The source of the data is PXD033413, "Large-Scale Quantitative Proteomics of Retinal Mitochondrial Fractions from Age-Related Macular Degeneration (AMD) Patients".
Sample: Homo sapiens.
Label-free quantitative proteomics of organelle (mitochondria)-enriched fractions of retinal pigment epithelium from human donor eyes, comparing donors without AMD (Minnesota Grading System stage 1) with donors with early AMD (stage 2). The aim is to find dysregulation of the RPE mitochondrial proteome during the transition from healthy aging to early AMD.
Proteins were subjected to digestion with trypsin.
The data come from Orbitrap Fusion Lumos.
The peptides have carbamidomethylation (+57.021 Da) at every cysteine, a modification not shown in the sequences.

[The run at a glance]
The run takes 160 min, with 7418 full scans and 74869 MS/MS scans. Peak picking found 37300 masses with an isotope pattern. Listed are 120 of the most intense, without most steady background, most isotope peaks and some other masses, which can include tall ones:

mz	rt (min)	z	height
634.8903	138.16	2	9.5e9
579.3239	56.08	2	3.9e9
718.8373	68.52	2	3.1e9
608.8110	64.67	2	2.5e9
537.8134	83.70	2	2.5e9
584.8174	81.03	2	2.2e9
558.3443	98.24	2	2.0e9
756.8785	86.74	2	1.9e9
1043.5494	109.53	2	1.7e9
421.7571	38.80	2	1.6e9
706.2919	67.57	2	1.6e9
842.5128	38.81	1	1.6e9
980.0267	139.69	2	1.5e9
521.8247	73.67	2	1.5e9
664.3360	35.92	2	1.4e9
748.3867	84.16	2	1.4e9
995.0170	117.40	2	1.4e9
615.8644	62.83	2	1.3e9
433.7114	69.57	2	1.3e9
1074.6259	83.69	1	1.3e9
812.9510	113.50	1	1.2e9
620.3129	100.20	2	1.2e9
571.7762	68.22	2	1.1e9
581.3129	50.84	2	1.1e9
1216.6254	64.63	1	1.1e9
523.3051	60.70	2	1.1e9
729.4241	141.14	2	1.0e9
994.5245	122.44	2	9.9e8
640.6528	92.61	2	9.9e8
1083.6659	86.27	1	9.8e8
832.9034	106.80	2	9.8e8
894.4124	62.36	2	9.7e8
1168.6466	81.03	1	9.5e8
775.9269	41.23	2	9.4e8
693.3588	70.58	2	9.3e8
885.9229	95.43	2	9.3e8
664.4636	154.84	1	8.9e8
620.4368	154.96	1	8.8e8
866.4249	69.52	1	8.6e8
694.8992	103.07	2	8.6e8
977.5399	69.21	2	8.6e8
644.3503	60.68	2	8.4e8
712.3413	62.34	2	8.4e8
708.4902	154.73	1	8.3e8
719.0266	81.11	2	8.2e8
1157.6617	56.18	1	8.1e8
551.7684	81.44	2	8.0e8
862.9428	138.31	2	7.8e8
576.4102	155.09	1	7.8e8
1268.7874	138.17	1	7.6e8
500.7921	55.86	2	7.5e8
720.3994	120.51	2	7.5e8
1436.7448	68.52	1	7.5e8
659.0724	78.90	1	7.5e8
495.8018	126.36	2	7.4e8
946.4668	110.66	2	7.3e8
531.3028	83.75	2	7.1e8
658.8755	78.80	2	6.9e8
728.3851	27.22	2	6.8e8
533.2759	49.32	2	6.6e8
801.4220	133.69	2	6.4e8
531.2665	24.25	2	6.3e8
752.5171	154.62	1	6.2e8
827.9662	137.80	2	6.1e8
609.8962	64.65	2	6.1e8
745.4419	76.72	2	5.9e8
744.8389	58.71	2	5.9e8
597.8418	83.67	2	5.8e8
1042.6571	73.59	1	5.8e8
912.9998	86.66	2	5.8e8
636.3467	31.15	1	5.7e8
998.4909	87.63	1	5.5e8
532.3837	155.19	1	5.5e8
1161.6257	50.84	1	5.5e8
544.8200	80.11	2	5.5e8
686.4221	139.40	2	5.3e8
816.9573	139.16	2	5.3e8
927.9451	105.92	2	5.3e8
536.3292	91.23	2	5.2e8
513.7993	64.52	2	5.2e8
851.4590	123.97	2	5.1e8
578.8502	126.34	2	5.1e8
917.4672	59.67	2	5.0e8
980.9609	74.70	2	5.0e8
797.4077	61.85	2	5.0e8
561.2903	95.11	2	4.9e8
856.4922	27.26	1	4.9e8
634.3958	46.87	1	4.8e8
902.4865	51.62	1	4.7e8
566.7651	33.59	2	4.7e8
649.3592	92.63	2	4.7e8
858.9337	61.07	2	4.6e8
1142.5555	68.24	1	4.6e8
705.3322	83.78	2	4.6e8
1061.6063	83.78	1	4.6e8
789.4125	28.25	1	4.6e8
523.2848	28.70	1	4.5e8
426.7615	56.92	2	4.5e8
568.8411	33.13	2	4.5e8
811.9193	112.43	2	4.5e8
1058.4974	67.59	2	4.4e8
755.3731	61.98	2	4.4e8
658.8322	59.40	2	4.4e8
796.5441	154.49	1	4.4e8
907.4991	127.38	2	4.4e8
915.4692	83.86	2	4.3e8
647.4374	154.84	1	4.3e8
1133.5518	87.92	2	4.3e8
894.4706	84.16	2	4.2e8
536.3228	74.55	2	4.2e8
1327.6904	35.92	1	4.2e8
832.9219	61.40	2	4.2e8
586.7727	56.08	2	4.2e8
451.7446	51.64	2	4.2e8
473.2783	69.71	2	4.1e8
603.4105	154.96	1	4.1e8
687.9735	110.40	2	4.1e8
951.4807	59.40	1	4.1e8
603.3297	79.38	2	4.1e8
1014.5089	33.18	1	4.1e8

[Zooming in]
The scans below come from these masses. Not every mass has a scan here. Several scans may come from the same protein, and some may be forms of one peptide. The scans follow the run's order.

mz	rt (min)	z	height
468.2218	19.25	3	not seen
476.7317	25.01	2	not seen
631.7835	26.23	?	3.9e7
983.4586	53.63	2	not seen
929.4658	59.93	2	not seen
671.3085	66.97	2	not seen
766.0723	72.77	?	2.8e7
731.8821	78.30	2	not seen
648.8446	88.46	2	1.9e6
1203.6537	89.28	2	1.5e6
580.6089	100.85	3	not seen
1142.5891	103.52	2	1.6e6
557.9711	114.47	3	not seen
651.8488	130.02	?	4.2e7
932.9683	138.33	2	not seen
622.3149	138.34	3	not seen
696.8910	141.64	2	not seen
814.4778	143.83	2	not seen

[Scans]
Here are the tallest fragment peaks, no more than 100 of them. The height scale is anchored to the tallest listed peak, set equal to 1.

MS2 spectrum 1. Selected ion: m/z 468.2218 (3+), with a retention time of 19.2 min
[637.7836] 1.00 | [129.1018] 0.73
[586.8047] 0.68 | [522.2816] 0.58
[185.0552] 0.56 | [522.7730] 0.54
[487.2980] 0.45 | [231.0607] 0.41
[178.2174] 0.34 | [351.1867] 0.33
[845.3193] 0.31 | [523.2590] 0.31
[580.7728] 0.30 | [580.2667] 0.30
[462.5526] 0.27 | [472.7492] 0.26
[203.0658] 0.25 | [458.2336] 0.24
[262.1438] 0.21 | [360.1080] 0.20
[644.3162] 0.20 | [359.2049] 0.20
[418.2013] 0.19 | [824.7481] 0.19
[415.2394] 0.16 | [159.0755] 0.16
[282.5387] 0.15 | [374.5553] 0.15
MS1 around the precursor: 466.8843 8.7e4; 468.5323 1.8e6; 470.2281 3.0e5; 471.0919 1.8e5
Candidate: DDEVDRDAPSRK
ID confidence: 99%
From: Inositol 1,4,5-trisphosphate-gated calcium channel ITPR1 (ITPR1, Q14643)
Assignments:
487.2980  y(4)
415.2394  y(7)^2+
472.7492  y(8)^2+
522.2816  y(9)^2+
586.8047  y(10)^2+
644.3162  y(11)^2+
231.0607  b(2)
360.1080  b(3)
845.3193  b(7)
129.1018  y(1)-18
203.0658  a(2)
462.5526  precursor-17^3+

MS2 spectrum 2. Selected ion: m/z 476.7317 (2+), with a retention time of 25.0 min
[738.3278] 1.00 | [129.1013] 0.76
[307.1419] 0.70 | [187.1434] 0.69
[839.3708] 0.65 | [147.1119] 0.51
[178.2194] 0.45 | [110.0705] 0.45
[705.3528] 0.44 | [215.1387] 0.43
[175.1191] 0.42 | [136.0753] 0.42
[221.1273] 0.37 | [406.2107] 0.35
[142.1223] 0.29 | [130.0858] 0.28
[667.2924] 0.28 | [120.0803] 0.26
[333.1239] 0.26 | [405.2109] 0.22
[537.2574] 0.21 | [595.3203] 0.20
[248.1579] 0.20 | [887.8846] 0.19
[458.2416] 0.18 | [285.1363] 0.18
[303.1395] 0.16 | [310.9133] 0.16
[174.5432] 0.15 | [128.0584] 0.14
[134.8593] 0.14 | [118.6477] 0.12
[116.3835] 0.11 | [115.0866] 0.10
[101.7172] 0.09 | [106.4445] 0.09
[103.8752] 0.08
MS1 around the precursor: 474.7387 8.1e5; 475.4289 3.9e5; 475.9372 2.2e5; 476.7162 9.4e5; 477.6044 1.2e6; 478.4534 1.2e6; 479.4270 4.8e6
Candidate: LTSNMVCK
ID confidence: 99%
From: Ubiquitin carboxyl-terminal hydrolase 30 (USP30, Q70CQ3)
Assignments:
147.1119  y(1)
307.1419  y(2)
406.2107  y(3)
537.2574  y(4)
738.3278  y(6)
839.3708  y(7)
215.1387  b(2)
129.1013  y(1)-18
130.0858  y(1)-17
187.1434  a(2)
333.1239  int. SNM

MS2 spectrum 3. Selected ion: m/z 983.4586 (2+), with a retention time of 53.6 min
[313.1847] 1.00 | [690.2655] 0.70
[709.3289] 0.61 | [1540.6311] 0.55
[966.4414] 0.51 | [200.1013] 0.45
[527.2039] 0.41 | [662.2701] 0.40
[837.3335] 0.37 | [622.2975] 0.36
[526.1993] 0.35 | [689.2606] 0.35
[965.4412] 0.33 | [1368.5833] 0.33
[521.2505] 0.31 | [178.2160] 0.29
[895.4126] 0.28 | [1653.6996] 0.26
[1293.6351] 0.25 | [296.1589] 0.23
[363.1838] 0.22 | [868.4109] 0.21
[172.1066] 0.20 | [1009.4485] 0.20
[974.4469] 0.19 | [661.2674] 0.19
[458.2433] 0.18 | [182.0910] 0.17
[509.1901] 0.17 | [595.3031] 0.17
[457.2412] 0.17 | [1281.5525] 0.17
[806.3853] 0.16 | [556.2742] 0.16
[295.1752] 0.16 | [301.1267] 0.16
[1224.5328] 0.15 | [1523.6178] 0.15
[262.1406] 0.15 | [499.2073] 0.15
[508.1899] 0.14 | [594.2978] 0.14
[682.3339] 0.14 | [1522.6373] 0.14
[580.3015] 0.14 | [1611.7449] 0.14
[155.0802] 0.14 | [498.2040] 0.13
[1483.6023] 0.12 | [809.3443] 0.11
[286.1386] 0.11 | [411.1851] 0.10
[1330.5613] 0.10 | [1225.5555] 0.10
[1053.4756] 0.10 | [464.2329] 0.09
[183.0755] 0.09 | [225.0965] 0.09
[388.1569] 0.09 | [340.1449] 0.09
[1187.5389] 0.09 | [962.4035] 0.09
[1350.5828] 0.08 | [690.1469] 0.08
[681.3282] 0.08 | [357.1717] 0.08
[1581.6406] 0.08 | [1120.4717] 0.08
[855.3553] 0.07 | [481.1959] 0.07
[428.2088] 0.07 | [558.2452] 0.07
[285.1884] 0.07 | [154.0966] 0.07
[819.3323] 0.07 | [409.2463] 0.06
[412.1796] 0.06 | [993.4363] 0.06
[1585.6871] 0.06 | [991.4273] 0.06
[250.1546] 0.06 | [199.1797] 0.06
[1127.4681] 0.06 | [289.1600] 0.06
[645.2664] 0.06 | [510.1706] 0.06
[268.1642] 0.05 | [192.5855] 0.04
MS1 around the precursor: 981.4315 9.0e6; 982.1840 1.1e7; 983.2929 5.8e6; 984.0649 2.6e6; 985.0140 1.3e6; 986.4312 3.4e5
Candidate: QALLGDSGSQNWSTGTTDK
ID confidence: 99%
From: Syntaxin-6 (STX6, O43752)
Assignments:
262.1406  y(2)
363.1838  y(3)
464.2329  y(4)
521.2505  y(5)
622.2975  y(6)
709.3289  y(7)
895.4126  y(8)
1009.4485  y(9)
1224.5328  y(11)
1281.5525  y(12)
1368.5833  y(13)
1483.6023  y(14)
1540.6311  y(15)
1653.6996  y(16)
200.1013  b(2)
313.1847  b(3)
991.4273  y(9)-18
1120.4717  y(10)-17
1350.5828  y(13)-18
1522.6373  y(15)-18
1523.6178  y(15)-17
182.0910  b(2)-18
183.0755  b(2)-17
295.1752  b(3)-18
296.1589  b(3)-17
409.2463  b(4)-17
580.3015  b(6)-18
1053.4756  b(11)-18
1585.6871  b(16)-18
172.1066  a(2)
285.1884  a(3)
974.4469  precursor-18^2+
286.1386  int. LGD
301.1267  int. NW
388.1569  int. NWS

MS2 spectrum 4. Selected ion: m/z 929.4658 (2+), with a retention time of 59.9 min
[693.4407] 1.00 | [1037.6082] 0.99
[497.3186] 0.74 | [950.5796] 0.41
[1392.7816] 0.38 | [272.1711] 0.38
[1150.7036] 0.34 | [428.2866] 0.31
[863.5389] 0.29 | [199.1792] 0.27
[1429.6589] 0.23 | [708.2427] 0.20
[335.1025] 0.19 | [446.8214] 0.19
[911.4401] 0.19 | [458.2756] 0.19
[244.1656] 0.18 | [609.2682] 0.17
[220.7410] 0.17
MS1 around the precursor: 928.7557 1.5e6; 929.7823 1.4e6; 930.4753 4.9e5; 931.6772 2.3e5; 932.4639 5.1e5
Candidate: SCSMNQLSSGIPVPKPR
ID confidence: 99%
From: Stromal interaction molecule 2 (STIM2, Q9P246)
Assignments:
272.1711  y(2)
497.3186  y(4)
693.4407  y(6)
863.5389  y(8)
950.5796  y(9)
1037.6082  y(10)
1150.7036  y(11)
1392.7816  y(13)
335.1025  b(3)
708.2427  b(6)

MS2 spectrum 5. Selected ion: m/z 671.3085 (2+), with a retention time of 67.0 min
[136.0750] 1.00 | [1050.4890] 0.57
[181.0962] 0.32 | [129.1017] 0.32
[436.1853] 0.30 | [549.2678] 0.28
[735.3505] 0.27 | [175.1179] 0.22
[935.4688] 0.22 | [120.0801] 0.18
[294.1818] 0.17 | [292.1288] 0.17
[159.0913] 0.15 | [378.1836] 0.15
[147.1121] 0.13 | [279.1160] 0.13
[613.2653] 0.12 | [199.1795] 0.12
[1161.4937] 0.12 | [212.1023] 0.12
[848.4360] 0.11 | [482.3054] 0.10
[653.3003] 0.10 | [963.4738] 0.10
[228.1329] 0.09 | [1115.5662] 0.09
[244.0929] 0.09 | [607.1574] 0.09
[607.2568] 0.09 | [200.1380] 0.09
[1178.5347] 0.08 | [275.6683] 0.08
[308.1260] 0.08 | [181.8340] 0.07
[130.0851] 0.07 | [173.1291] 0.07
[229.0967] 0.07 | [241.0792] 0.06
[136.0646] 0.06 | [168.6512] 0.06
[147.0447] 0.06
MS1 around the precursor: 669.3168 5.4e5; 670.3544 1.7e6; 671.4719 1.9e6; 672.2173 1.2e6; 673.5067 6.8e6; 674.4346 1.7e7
Candidate: YQDSLWLCEK
ID confidence: 99%
From: UDP-GalNAc:beta-1,3-N-acetylgalactosaminyltransferase 2 (B3GALNT2, Q8NCR0)
Assignments:
147.1121  y(1)
436.1853  y(3)
549.2678  y(4)
735.3505  y(5)
848.4360  y(6)
935.4688  y(7)
1050.4890  y(8)
1178.5347  y(9)
292.1288  b(2)
129.1017  y(1)-18
130.0851  y(1)-17
244.0929  int. QD
136.0750  immonium Y
159.0913  immonium W

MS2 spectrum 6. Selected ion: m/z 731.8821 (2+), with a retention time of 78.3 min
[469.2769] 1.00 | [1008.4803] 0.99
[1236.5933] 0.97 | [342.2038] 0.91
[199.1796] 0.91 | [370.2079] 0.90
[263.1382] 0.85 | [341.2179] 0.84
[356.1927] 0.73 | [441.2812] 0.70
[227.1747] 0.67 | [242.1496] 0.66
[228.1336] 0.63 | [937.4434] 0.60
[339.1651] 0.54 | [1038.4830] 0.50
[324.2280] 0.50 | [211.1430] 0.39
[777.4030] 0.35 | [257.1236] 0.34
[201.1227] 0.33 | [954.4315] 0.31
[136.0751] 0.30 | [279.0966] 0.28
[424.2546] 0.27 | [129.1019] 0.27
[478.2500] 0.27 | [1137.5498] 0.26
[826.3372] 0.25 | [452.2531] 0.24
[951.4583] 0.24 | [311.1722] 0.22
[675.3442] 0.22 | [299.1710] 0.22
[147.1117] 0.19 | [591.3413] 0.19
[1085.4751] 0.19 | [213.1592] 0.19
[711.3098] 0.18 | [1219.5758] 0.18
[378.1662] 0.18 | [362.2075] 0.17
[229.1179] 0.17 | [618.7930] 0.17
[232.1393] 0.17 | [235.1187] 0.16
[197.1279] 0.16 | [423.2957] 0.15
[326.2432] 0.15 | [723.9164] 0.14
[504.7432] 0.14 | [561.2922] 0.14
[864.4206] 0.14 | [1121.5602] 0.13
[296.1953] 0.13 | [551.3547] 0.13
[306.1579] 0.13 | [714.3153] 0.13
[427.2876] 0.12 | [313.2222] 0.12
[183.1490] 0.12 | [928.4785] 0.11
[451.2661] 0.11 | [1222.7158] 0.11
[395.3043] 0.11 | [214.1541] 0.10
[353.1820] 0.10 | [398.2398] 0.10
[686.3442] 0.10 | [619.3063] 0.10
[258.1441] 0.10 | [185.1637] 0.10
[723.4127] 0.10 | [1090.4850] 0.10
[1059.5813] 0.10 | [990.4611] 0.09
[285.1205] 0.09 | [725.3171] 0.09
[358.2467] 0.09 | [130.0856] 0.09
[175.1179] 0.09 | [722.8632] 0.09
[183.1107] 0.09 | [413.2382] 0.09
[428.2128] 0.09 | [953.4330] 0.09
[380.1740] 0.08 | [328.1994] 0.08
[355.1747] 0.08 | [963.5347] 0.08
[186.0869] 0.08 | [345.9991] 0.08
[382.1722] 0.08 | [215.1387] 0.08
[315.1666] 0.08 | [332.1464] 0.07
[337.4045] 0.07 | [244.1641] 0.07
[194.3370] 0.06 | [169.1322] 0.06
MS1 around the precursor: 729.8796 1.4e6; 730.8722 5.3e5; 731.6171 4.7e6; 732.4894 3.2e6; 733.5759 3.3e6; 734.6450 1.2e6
Candidate: LLDICAAM[Oxidation]GLLEK
ID confidence: 95%
From: Probable bifunctional dTTP/UTP pyrophosphatase/methyltransferase protein (ASMTL, O95671)
Assignments:
147.1117  y(1)
777.4030  y(7)
1008.4803  y(9)
504.7432  y(9)^2+
1121.5602  y(10)
561.2922  y(10)^2+
1236.5933  y(11)
618.7930  y(11)^2+
675.3442  y(12)^2+
227.1747  b(2)
342.2038  b(3)
686.3442  b(6)
129.1019  y(1)-18
130.0856  y(1)-17
258.1441  y(2)-18
990.4611  y(9)-18
1219.5758  y(11)-17
199.1796  a(2)
722.8632  precursor-18^2+
413.2382  int. GLLE
Another precursor seems to contribute: LLVVSSSPYLGDGR, 2+, precursor 731.90. Ions: y(1) 175.1179, y(2) 232.1393, b(3) 326.2432, y(8) 864.4206, y(10) 1038.4830, y(11) 1137.5498

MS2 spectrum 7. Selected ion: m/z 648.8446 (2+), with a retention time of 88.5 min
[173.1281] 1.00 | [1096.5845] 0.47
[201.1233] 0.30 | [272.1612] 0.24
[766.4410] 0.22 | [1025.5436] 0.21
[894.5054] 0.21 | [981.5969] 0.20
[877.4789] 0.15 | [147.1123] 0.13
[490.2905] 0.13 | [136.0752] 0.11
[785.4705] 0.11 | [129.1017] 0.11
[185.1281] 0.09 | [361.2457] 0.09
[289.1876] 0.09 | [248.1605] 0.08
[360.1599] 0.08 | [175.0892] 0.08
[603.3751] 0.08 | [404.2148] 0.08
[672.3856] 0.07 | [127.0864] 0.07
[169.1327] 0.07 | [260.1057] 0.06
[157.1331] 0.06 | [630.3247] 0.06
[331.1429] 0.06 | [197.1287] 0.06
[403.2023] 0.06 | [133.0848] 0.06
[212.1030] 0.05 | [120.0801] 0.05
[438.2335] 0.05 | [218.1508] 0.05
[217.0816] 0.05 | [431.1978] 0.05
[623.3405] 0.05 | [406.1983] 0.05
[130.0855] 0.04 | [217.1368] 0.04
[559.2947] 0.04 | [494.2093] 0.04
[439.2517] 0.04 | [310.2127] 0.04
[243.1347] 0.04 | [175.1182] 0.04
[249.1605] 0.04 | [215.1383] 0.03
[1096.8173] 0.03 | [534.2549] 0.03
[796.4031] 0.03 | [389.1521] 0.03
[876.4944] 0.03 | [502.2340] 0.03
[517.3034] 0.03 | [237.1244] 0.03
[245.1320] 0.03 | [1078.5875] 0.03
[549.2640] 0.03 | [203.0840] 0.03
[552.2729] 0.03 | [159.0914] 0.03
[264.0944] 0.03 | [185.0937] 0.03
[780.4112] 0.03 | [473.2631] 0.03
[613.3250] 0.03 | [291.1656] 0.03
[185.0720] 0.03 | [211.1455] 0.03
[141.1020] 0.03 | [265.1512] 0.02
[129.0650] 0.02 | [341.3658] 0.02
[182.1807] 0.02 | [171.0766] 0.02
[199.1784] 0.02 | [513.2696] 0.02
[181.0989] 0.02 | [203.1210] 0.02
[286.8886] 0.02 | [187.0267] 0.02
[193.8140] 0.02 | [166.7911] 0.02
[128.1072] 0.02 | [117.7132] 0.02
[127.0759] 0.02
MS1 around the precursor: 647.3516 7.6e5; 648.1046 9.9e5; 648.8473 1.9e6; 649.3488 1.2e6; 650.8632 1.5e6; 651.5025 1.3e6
Candidate: SIAMQYLELTK
ID confidence: 99%
From: von Willebrand factor A domain-containing protein 8 (VWA8, A3KMH1)
Assignments:
147.1123  y(1)
248.1605  y(2)
361.2457  y(3)
490.2905  y(4)
603.3751  y(5)
766.4410  y(6)
894.5054  y(7)
1025.5436  y(8)
513.2696  y(8)^2+
1096.5845  y(9)
201.1233  b(2)
272.1612  b(3)
403.2023  b(4)
129.1017  y(1)-18
130.0855  y(1)-17
473.2631  y(4)-17
876.4944  y(7)-18
877.4789  y(7)-17
173.1281  a(2)
157.1331  int. IA-28
175.0892  int. AM-28
185.1281  int. IA
197.1287  int. LT-18
203.0840  int. AM
215.1383  int. LT
243.1347  int. LE
260.1057  int. MQ
331.1429  int. AMQ
406.1983  int. YLE
494.2093  int. AMQY
534.2549  int. QYLE
136.0752  immonium Y

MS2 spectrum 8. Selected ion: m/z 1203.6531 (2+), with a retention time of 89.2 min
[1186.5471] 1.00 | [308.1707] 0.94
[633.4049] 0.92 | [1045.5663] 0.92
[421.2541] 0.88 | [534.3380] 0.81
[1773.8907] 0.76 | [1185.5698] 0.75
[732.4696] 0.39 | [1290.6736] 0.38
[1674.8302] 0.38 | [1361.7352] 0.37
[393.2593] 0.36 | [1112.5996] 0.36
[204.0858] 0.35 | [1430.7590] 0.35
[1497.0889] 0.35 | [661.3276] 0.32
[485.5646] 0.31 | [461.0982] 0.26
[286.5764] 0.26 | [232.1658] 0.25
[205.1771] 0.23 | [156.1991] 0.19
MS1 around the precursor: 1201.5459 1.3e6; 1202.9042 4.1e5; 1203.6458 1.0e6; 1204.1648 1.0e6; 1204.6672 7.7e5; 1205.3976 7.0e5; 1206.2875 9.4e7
Candidate: LGHILVVDEADKAPTNVTCILK
ID confidence: 90%
From: von Willebrand factor A domain-containing protein 8 (VWA8, A3KMH1)
Assignments:
1045.5663  y(9)
1430.7590  y(13)
1674.8302  y(15)
1773.8907  y(16)
308.1707  b(3)
421.2541  b(4)
534.3380  b(5)
633.4049  b(6)
732.4696  b(7)
1361.7352  b(13)
393.2593  a(4)

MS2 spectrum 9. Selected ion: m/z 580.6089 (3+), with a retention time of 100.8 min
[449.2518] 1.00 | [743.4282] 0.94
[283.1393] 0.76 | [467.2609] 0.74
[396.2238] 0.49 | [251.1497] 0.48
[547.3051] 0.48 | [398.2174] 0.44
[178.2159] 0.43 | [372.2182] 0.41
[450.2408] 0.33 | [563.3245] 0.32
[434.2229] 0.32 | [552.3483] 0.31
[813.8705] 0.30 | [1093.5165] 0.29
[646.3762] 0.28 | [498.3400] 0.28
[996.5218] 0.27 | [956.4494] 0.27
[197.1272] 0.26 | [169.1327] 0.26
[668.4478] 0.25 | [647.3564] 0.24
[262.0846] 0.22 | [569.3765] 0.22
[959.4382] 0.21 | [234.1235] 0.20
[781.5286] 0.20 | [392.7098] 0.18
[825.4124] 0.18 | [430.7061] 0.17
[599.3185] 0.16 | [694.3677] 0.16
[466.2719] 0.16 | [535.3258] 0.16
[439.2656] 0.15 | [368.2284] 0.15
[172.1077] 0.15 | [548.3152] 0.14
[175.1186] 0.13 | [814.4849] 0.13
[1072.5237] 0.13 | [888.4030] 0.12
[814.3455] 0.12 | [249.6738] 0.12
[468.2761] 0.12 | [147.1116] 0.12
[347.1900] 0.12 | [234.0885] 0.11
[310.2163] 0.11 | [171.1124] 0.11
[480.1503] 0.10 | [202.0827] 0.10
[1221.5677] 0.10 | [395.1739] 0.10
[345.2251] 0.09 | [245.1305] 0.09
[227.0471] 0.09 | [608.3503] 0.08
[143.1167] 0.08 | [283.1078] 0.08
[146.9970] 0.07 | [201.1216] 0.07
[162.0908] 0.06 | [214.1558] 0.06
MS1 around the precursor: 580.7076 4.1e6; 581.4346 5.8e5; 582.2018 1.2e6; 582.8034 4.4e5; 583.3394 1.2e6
Candidate: IGSNFQHMMMFAGLR
ID confidence: 90%
From: Sodium/hydrogen exchanger 6 (SLC9A6, Q92581)
Assignments:
175.1186  y(1)
345.2251  y(3)
563.3245  y(5)
694.3677  y(6)
825.4124  y(7)
956.4494  y(8)
1093.5165  y(9)
1221.5677  y(10)
813.8705  y(14)^2+
171.1124  b(2)
143.1167  a(2)

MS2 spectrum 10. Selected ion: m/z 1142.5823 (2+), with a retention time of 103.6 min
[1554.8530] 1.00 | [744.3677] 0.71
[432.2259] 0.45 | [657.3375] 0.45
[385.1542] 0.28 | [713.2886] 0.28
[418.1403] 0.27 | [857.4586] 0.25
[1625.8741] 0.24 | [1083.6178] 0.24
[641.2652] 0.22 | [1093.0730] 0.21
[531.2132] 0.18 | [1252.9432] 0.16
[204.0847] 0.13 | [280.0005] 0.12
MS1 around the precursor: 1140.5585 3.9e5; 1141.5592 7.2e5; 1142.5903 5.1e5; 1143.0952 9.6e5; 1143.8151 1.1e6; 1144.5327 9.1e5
Candidate: QLCEQAPSTSVLLLSPQPMGK
ID confidence: 90%
From: Alanine--tRNA ligase, mitochondrial (AARS2, Q5JTZ9)
Assignments:
432.2259  y(4)
657.3375  y(6)
744.3677  y(7)
857.4586  y(8)
1083.6178  y(10)
1554.8530  y(15)
1625.8741  y(16)
385.1542  b(3)-17
641.2652  b(5)-18
713.2886  b(6)-17
418.1403  int. CEQ

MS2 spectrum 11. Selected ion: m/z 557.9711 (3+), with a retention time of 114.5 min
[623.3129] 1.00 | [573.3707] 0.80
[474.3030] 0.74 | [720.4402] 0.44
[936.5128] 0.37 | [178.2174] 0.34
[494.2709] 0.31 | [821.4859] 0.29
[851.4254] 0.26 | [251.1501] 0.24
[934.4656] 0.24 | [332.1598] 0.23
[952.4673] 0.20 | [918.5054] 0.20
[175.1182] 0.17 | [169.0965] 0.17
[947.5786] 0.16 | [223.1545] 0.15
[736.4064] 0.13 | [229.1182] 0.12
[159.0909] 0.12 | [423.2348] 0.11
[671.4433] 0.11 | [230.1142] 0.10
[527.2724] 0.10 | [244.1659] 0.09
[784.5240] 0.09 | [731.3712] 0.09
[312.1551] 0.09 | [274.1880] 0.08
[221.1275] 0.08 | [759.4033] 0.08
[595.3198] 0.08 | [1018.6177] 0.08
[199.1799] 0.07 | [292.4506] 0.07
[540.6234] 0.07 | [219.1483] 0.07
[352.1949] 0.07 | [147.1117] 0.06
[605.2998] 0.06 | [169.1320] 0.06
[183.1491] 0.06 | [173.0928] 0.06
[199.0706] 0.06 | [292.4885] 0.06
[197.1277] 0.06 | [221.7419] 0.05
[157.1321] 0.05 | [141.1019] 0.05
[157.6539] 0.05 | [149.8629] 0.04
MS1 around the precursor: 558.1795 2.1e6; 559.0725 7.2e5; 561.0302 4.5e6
Candidate: HITAAEIDTFVSLVR
ID confidence: 99%
From: Inositol 1,4,5-trisphosphate-gated calcium channel ITPR1 (ITPR1, Q14643)
Assignments:
175.1182  y(1)
274.1880  y(2)
474.3030  y(4)
573.3707  y(5)
720.4402  y(6)
821.4859  y(7)
936.5128  y(8)
251.1501  b(2)
352.1949  b(3)
423.2348  b(4)
494.2709  b(5)
623.3129  b(6)
851.4254  b(8)
952.4673  b(9)
918.5054  y(8)-18
605.2998  b(6)-18
934.4656  b(9)-18
223.1545  a(2)
595.3198  a(6)
173.0928  int. TA
229.1182  int. ID

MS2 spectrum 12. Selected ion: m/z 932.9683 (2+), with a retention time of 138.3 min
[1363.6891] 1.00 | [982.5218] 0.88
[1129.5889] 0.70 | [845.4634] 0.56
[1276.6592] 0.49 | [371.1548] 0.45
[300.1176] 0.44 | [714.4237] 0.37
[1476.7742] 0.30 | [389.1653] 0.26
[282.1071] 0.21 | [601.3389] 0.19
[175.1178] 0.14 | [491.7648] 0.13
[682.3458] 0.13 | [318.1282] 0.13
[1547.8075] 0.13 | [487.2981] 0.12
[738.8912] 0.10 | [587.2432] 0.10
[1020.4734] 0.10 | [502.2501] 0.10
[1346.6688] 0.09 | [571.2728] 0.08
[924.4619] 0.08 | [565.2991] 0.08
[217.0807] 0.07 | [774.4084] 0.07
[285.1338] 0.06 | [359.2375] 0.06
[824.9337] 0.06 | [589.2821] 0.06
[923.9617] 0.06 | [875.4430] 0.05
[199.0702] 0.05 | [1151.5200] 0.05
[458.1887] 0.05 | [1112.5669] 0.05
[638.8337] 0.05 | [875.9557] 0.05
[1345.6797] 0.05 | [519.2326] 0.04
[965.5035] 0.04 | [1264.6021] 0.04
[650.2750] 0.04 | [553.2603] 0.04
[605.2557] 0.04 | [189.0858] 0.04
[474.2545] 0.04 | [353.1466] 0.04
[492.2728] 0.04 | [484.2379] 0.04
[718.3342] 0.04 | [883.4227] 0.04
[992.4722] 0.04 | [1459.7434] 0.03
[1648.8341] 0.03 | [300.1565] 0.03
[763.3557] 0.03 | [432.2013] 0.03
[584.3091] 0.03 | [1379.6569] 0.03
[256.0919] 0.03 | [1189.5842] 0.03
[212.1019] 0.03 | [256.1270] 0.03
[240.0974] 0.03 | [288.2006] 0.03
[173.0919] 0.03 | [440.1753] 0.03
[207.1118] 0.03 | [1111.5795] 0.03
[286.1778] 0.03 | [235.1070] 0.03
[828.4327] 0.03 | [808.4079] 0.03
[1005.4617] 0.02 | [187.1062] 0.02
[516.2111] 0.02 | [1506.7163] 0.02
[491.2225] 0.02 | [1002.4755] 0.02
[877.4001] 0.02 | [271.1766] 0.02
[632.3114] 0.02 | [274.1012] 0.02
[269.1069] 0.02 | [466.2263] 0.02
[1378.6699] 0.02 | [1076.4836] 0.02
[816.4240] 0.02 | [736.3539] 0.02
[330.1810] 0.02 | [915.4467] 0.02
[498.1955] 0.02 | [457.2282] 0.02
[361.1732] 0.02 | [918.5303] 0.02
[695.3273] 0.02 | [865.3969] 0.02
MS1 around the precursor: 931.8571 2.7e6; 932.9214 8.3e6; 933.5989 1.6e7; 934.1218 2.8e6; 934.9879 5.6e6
Candidate: DTTALSFFHMLNGAALR
ID confidence: 99%
From: Leucine-rich PPR motif-containing protein, mitochondrial (LRPPRC, P42704)
Assignments:
175.1178  y(1)
288.2006  y(2)
359.2375  y(3)
487.2981  y(5)
601.3389  y(6)
714.4237  y(7)
845.4634  y(8)
982.5218  y(9)
491.7648  y(9)^2+
1129.5889  y(10)
565.2991  y(10)^2+
1276.6592  y(11)
638.8337  y(11)^2+
1363.6891  y(12)
682.3458  y(12)^2+
1476.7742  y(13)
738.8912  y(13)^2+
1547.8075  y(14)
774.4084  y(14)^2+
824.9337  y(15)^2+
217.0807  b(2)
318.1282  b(3)
389.1653  b(4)
502.2501  b(5)
589.2821  b(6)
736.3539  b(7)
883.4227  b(8)
1020.4734  b(9)
1151.5200  b(10)
1264.6021  b(11)
718.3342  b(13)^2+
1506.7163  b(14)
271.1766  y(2)-17
584.3091  y(6)-17
828.4327  y(8)-17
965.5035  y(9)-17
1112.5669  y(10)-17
1345.6797  y(12)-18
1346.6688  y(12)-17
1459.7434  y(13)-17
816.4240  y(15)-17^2+
199.0702  b(2)-18
300.1176  b(3)-18
371.1548  b(4)-18
484.2379  b(5)-18
571.2728  b(6)-18
865.3969  b(8)-18
1002.4755  b(9)-18
189.0858  a(2)
361.1732  a(4)
474.2545  a(5)
923.9617  precursor-18^2+
924.4619  precursor-17^2+
173.0919  int. TA
207.1118  int. SF-28
235.1070  int. SF
269.1069  int. HM
285.1338  int. FH
286.1778  int. TAL
432.2013  int. FFH
519.2326  int. SFFH

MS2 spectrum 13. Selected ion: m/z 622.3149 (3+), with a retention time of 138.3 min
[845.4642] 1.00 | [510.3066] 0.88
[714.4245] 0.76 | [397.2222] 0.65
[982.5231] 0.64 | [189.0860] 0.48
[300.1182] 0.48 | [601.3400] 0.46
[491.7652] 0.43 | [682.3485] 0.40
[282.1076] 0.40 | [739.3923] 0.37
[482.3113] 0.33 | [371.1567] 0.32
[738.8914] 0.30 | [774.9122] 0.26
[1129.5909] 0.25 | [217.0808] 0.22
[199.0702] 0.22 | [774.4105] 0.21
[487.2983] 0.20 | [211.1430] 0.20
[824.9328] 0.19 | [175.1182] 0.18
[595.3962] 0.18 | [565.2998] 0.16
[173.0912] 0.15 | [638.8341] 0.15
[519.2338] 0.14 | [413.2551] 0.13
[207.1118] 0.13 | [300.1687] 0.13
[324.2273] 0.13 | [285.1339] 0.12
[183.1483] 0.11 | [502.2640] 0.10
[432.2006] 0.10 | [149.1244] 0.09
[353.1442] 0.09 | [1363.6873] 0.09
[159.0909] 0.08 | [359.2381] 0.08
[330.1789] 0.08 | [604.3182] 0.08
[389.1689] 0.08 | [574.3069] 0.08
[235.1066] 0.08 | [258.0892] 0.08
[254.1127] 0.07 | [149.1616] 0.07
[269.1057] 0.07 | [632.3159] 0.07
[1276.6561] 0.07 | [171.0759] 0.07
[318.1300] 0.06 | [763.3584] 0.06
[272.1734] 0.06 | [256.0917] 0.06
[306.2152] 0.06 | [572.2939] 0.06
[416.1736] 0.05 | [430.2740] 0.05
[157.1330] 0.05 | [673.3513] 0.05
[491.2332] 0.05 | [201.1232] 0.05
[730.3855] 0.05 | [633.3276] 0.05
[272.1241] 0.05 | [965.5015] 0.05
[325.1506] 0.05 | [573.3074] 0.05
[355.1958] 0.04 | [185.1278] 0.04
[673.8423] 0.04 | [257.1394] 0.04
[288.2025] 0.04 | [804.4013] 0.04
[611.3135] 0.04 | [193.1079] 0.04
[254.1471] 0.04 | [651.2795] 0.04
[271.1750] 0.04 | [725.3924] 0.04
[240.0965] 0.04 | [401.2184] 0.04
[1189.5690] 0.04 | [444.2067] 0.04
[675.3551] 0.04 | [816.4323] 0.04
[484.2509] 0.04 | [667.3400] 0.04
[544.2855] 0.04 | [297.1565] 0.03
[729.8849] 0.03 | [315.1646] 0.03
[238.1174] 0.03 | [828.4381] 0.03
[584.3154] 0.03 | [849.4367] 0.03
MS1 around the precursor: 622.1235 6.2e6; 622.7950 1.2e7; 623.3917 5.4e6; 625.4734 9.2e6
Same neutral mass as scan 12, in a different charge state and at about the same time. The peaks in common include that scan's y(10)^2+, y(11), y(11)^2+, y(12), y(12)^2+, y(13)^2+, y(14)^2+ and y(15)^2+.
Candidate: DTTALSFFHMLNGAALR
ID confidence: 99%
From: Leucine-rich PPR motif-containing protein, mitochondrial (LRPPRC, P42704)
Assignments:
175.1182  y(1)
288.2025  y(2)
359.2381  y(3)
430.2740  y(4)
487.2983  y(5)
601.3400  y(6)
714.4245  y(7)
845.4642  y(8)
982.5231  y(9)
491.7652  y(9)^2+
1129.5909  y(10)
565.2998  y(10)^2+
1276.6561  y(11)
638.8341  y(11)^2+
1363.6873  y(12)
682.3485  y(12)^2+
738.8914  y(13)^2+
774.4105  y(14)^2+
824.9328  y(15)^2+
217.0808  b(2)
318.1300  b(3)
389.1689  b(4)
271.1750  y(2)-17
584.3154  y(6)-17
828.4381  y(8)-17
965.5015  y(9)-17
673.8423  y(12)-17^2+
729.8849  y(13)-18^2+
199.0702  b(2)-18
300.1182  b(3)-18
371.1567  b(4)-18
189.0860  a(2)
157.1330  int. AL-28
173.0912  int. TA
185.1278  int. AL
201.1232  int. LS
207.1118  int. SF-28
235.1066  int. SF
257.1394  int. FH-28
269.1057  int. HM
285.1339  int. FH
416.1736  int. FHM
432.2006  int. FFH
519.2338  int. SFFH
730.3855  y(13)-18^2+ isotope
739.3923  y(13)^2+ isotope
774.9122  y(14)^2+ isotope

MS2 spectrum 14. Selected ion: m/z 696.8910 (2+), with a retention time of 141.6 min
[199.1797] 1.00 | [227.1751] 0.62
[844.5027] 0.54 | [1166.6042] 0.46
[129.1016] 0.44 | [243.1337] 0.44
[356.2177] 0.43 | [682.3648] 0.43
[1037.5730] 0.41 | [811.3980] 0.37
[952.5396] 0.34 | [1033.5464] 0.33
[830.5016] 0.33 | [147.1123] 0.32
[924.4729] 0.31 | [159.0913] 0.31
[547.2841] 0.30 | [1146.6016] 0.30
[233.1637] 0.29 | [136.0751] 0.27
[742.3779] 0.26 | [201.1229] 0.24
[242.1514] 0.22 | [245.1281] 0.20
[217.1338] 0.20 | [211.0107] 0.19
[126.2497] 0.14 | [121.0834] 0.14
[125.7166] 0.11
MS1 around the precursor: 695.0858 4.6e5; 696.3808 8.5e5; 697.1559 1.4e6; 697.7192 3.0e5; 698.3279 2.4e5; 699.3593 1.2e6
Candidate: LLELIEGFMLSK
ID confidence: 99%
From: Probable bifunctional dTTP/UTP pyrophosphatase/methyltransferase protein (ASMTL, O95671)
Assignments:
147.1123  y(1)
682.3648  y(6)
811.3980  y(7)
924.4729  y(8)
1037.5730  y(9)
1166.6042  y(10)
227.1751  b(2)
356.2177  b(3)
129.1016  y(1)-18
199.1797  a(2)
201.1229  int. LS
243.1337  int. LE

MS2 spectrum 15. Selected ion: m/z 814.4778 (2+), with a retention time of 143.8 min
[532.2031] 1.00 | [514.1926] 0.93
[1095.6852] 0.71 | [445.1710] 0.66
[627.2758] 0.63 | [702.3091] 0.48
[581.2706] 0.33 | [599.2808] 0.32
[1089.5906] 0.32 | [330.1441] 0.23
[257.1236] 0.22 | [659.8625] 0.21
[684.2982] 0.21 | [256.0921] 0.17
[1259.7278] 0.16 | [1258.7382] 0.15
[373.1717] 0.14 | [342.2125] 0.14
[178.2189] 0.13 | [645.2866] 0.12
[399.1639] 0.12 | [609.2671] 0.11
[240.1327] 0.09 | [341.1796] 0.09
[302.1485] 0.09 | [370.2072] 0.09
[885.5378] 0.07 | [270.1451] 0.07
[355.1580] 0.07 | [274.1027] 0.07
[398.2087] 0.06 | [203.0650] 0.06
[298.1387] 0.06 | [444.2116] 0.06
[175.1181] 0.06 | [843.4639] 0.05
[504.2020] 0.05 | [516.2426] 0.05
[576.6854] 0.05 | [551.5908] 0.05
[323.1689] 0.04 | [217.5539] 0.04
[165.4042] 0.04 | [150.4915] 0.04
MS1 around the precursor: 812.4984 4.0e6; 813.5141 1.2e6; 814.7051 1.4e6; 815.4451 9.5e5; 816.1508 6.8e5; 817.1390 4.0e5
Candidate: AANIYPLSLLLNLGR
ID confidence: 90%
From: Sodium/hydrogen exchanger 6 (SLC9A6, Q92581)
Assignments:
175.1181  y(1)
1095.6852  y(10)
1258.7382  y(11)
257.1236  b(3)
370.2072  b(4)
516.2426  b(5)-17
342.2125  a(4)

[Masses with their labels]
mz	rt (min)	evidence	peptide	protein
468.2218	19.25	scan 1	DDEVDRDAPSRK	ITPR1
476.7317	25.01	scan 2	LTSNMVCK	USP30
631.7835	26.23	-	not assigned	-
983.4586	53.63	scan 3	QALLGDSGSQNWSTGTTDK	STX6
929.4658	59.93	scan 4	SCSMNQLSSGIPVPKPR	STIM2
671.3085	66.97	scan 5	YQDSLWLCEK	B3GALNT2
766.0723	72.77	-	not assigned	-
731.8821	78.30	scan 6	LLDICAAM[Oxidation]GLLEK	ASMTL
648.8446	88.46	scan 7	SIAMQYLELTK	VWA8
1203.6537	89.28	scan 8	LGHILVVDEADKAPTNVTCILK	VWA8
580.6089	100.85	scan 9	IGSNFQHMMMFAGLR	SLC9A6
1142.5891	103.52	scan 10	QLCEQAPSTSVLLLSPQPMGK	AARS2
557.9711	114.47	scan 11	HITAAEIDTFVSLVR	ITPR1
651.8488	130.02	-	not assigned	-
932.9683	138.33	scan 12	DTTALSFFHMLNGAALR	LRPPRC
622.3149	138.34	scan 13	DTTALSFFHMLNGAALR	LRPPRC
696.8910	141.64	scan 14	LLELIEGFMLSK	ASMTL
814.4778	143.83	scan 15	AANIYPLSLLLNLGR	SLC9A6

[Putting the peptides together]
- Scans 1 and 11: 2 peptides of Inositol 1,4,5-trisphosphate-gated calcium channel ITPR1 (ITPR1, Q14643). These scans cover residues 609-623 and 1896-1907 of its 2758 residues.
- Scans 6 and 14: 2 peptides of Probable bifunctional dTTP/UTP pyrophosphatase/methyltransferase protein (ASMTL, O95671). These scans cover residues 288-299 and 338-350 of its 621 residues.
- Scans 7 and 8: 2 peptides of von Willebrand factor A domain-containing protein 8 (VWA8, A3KMH1). These scans cover residues 118-128 and 840-861 of its 1905 residues.
- Scans 9 and 15: 2 peptides of Sodium/hydrogen exchanger 6 (SLC9A6, Q92581). These scans cover residues 458-472 and 476-490 of its 701 residues.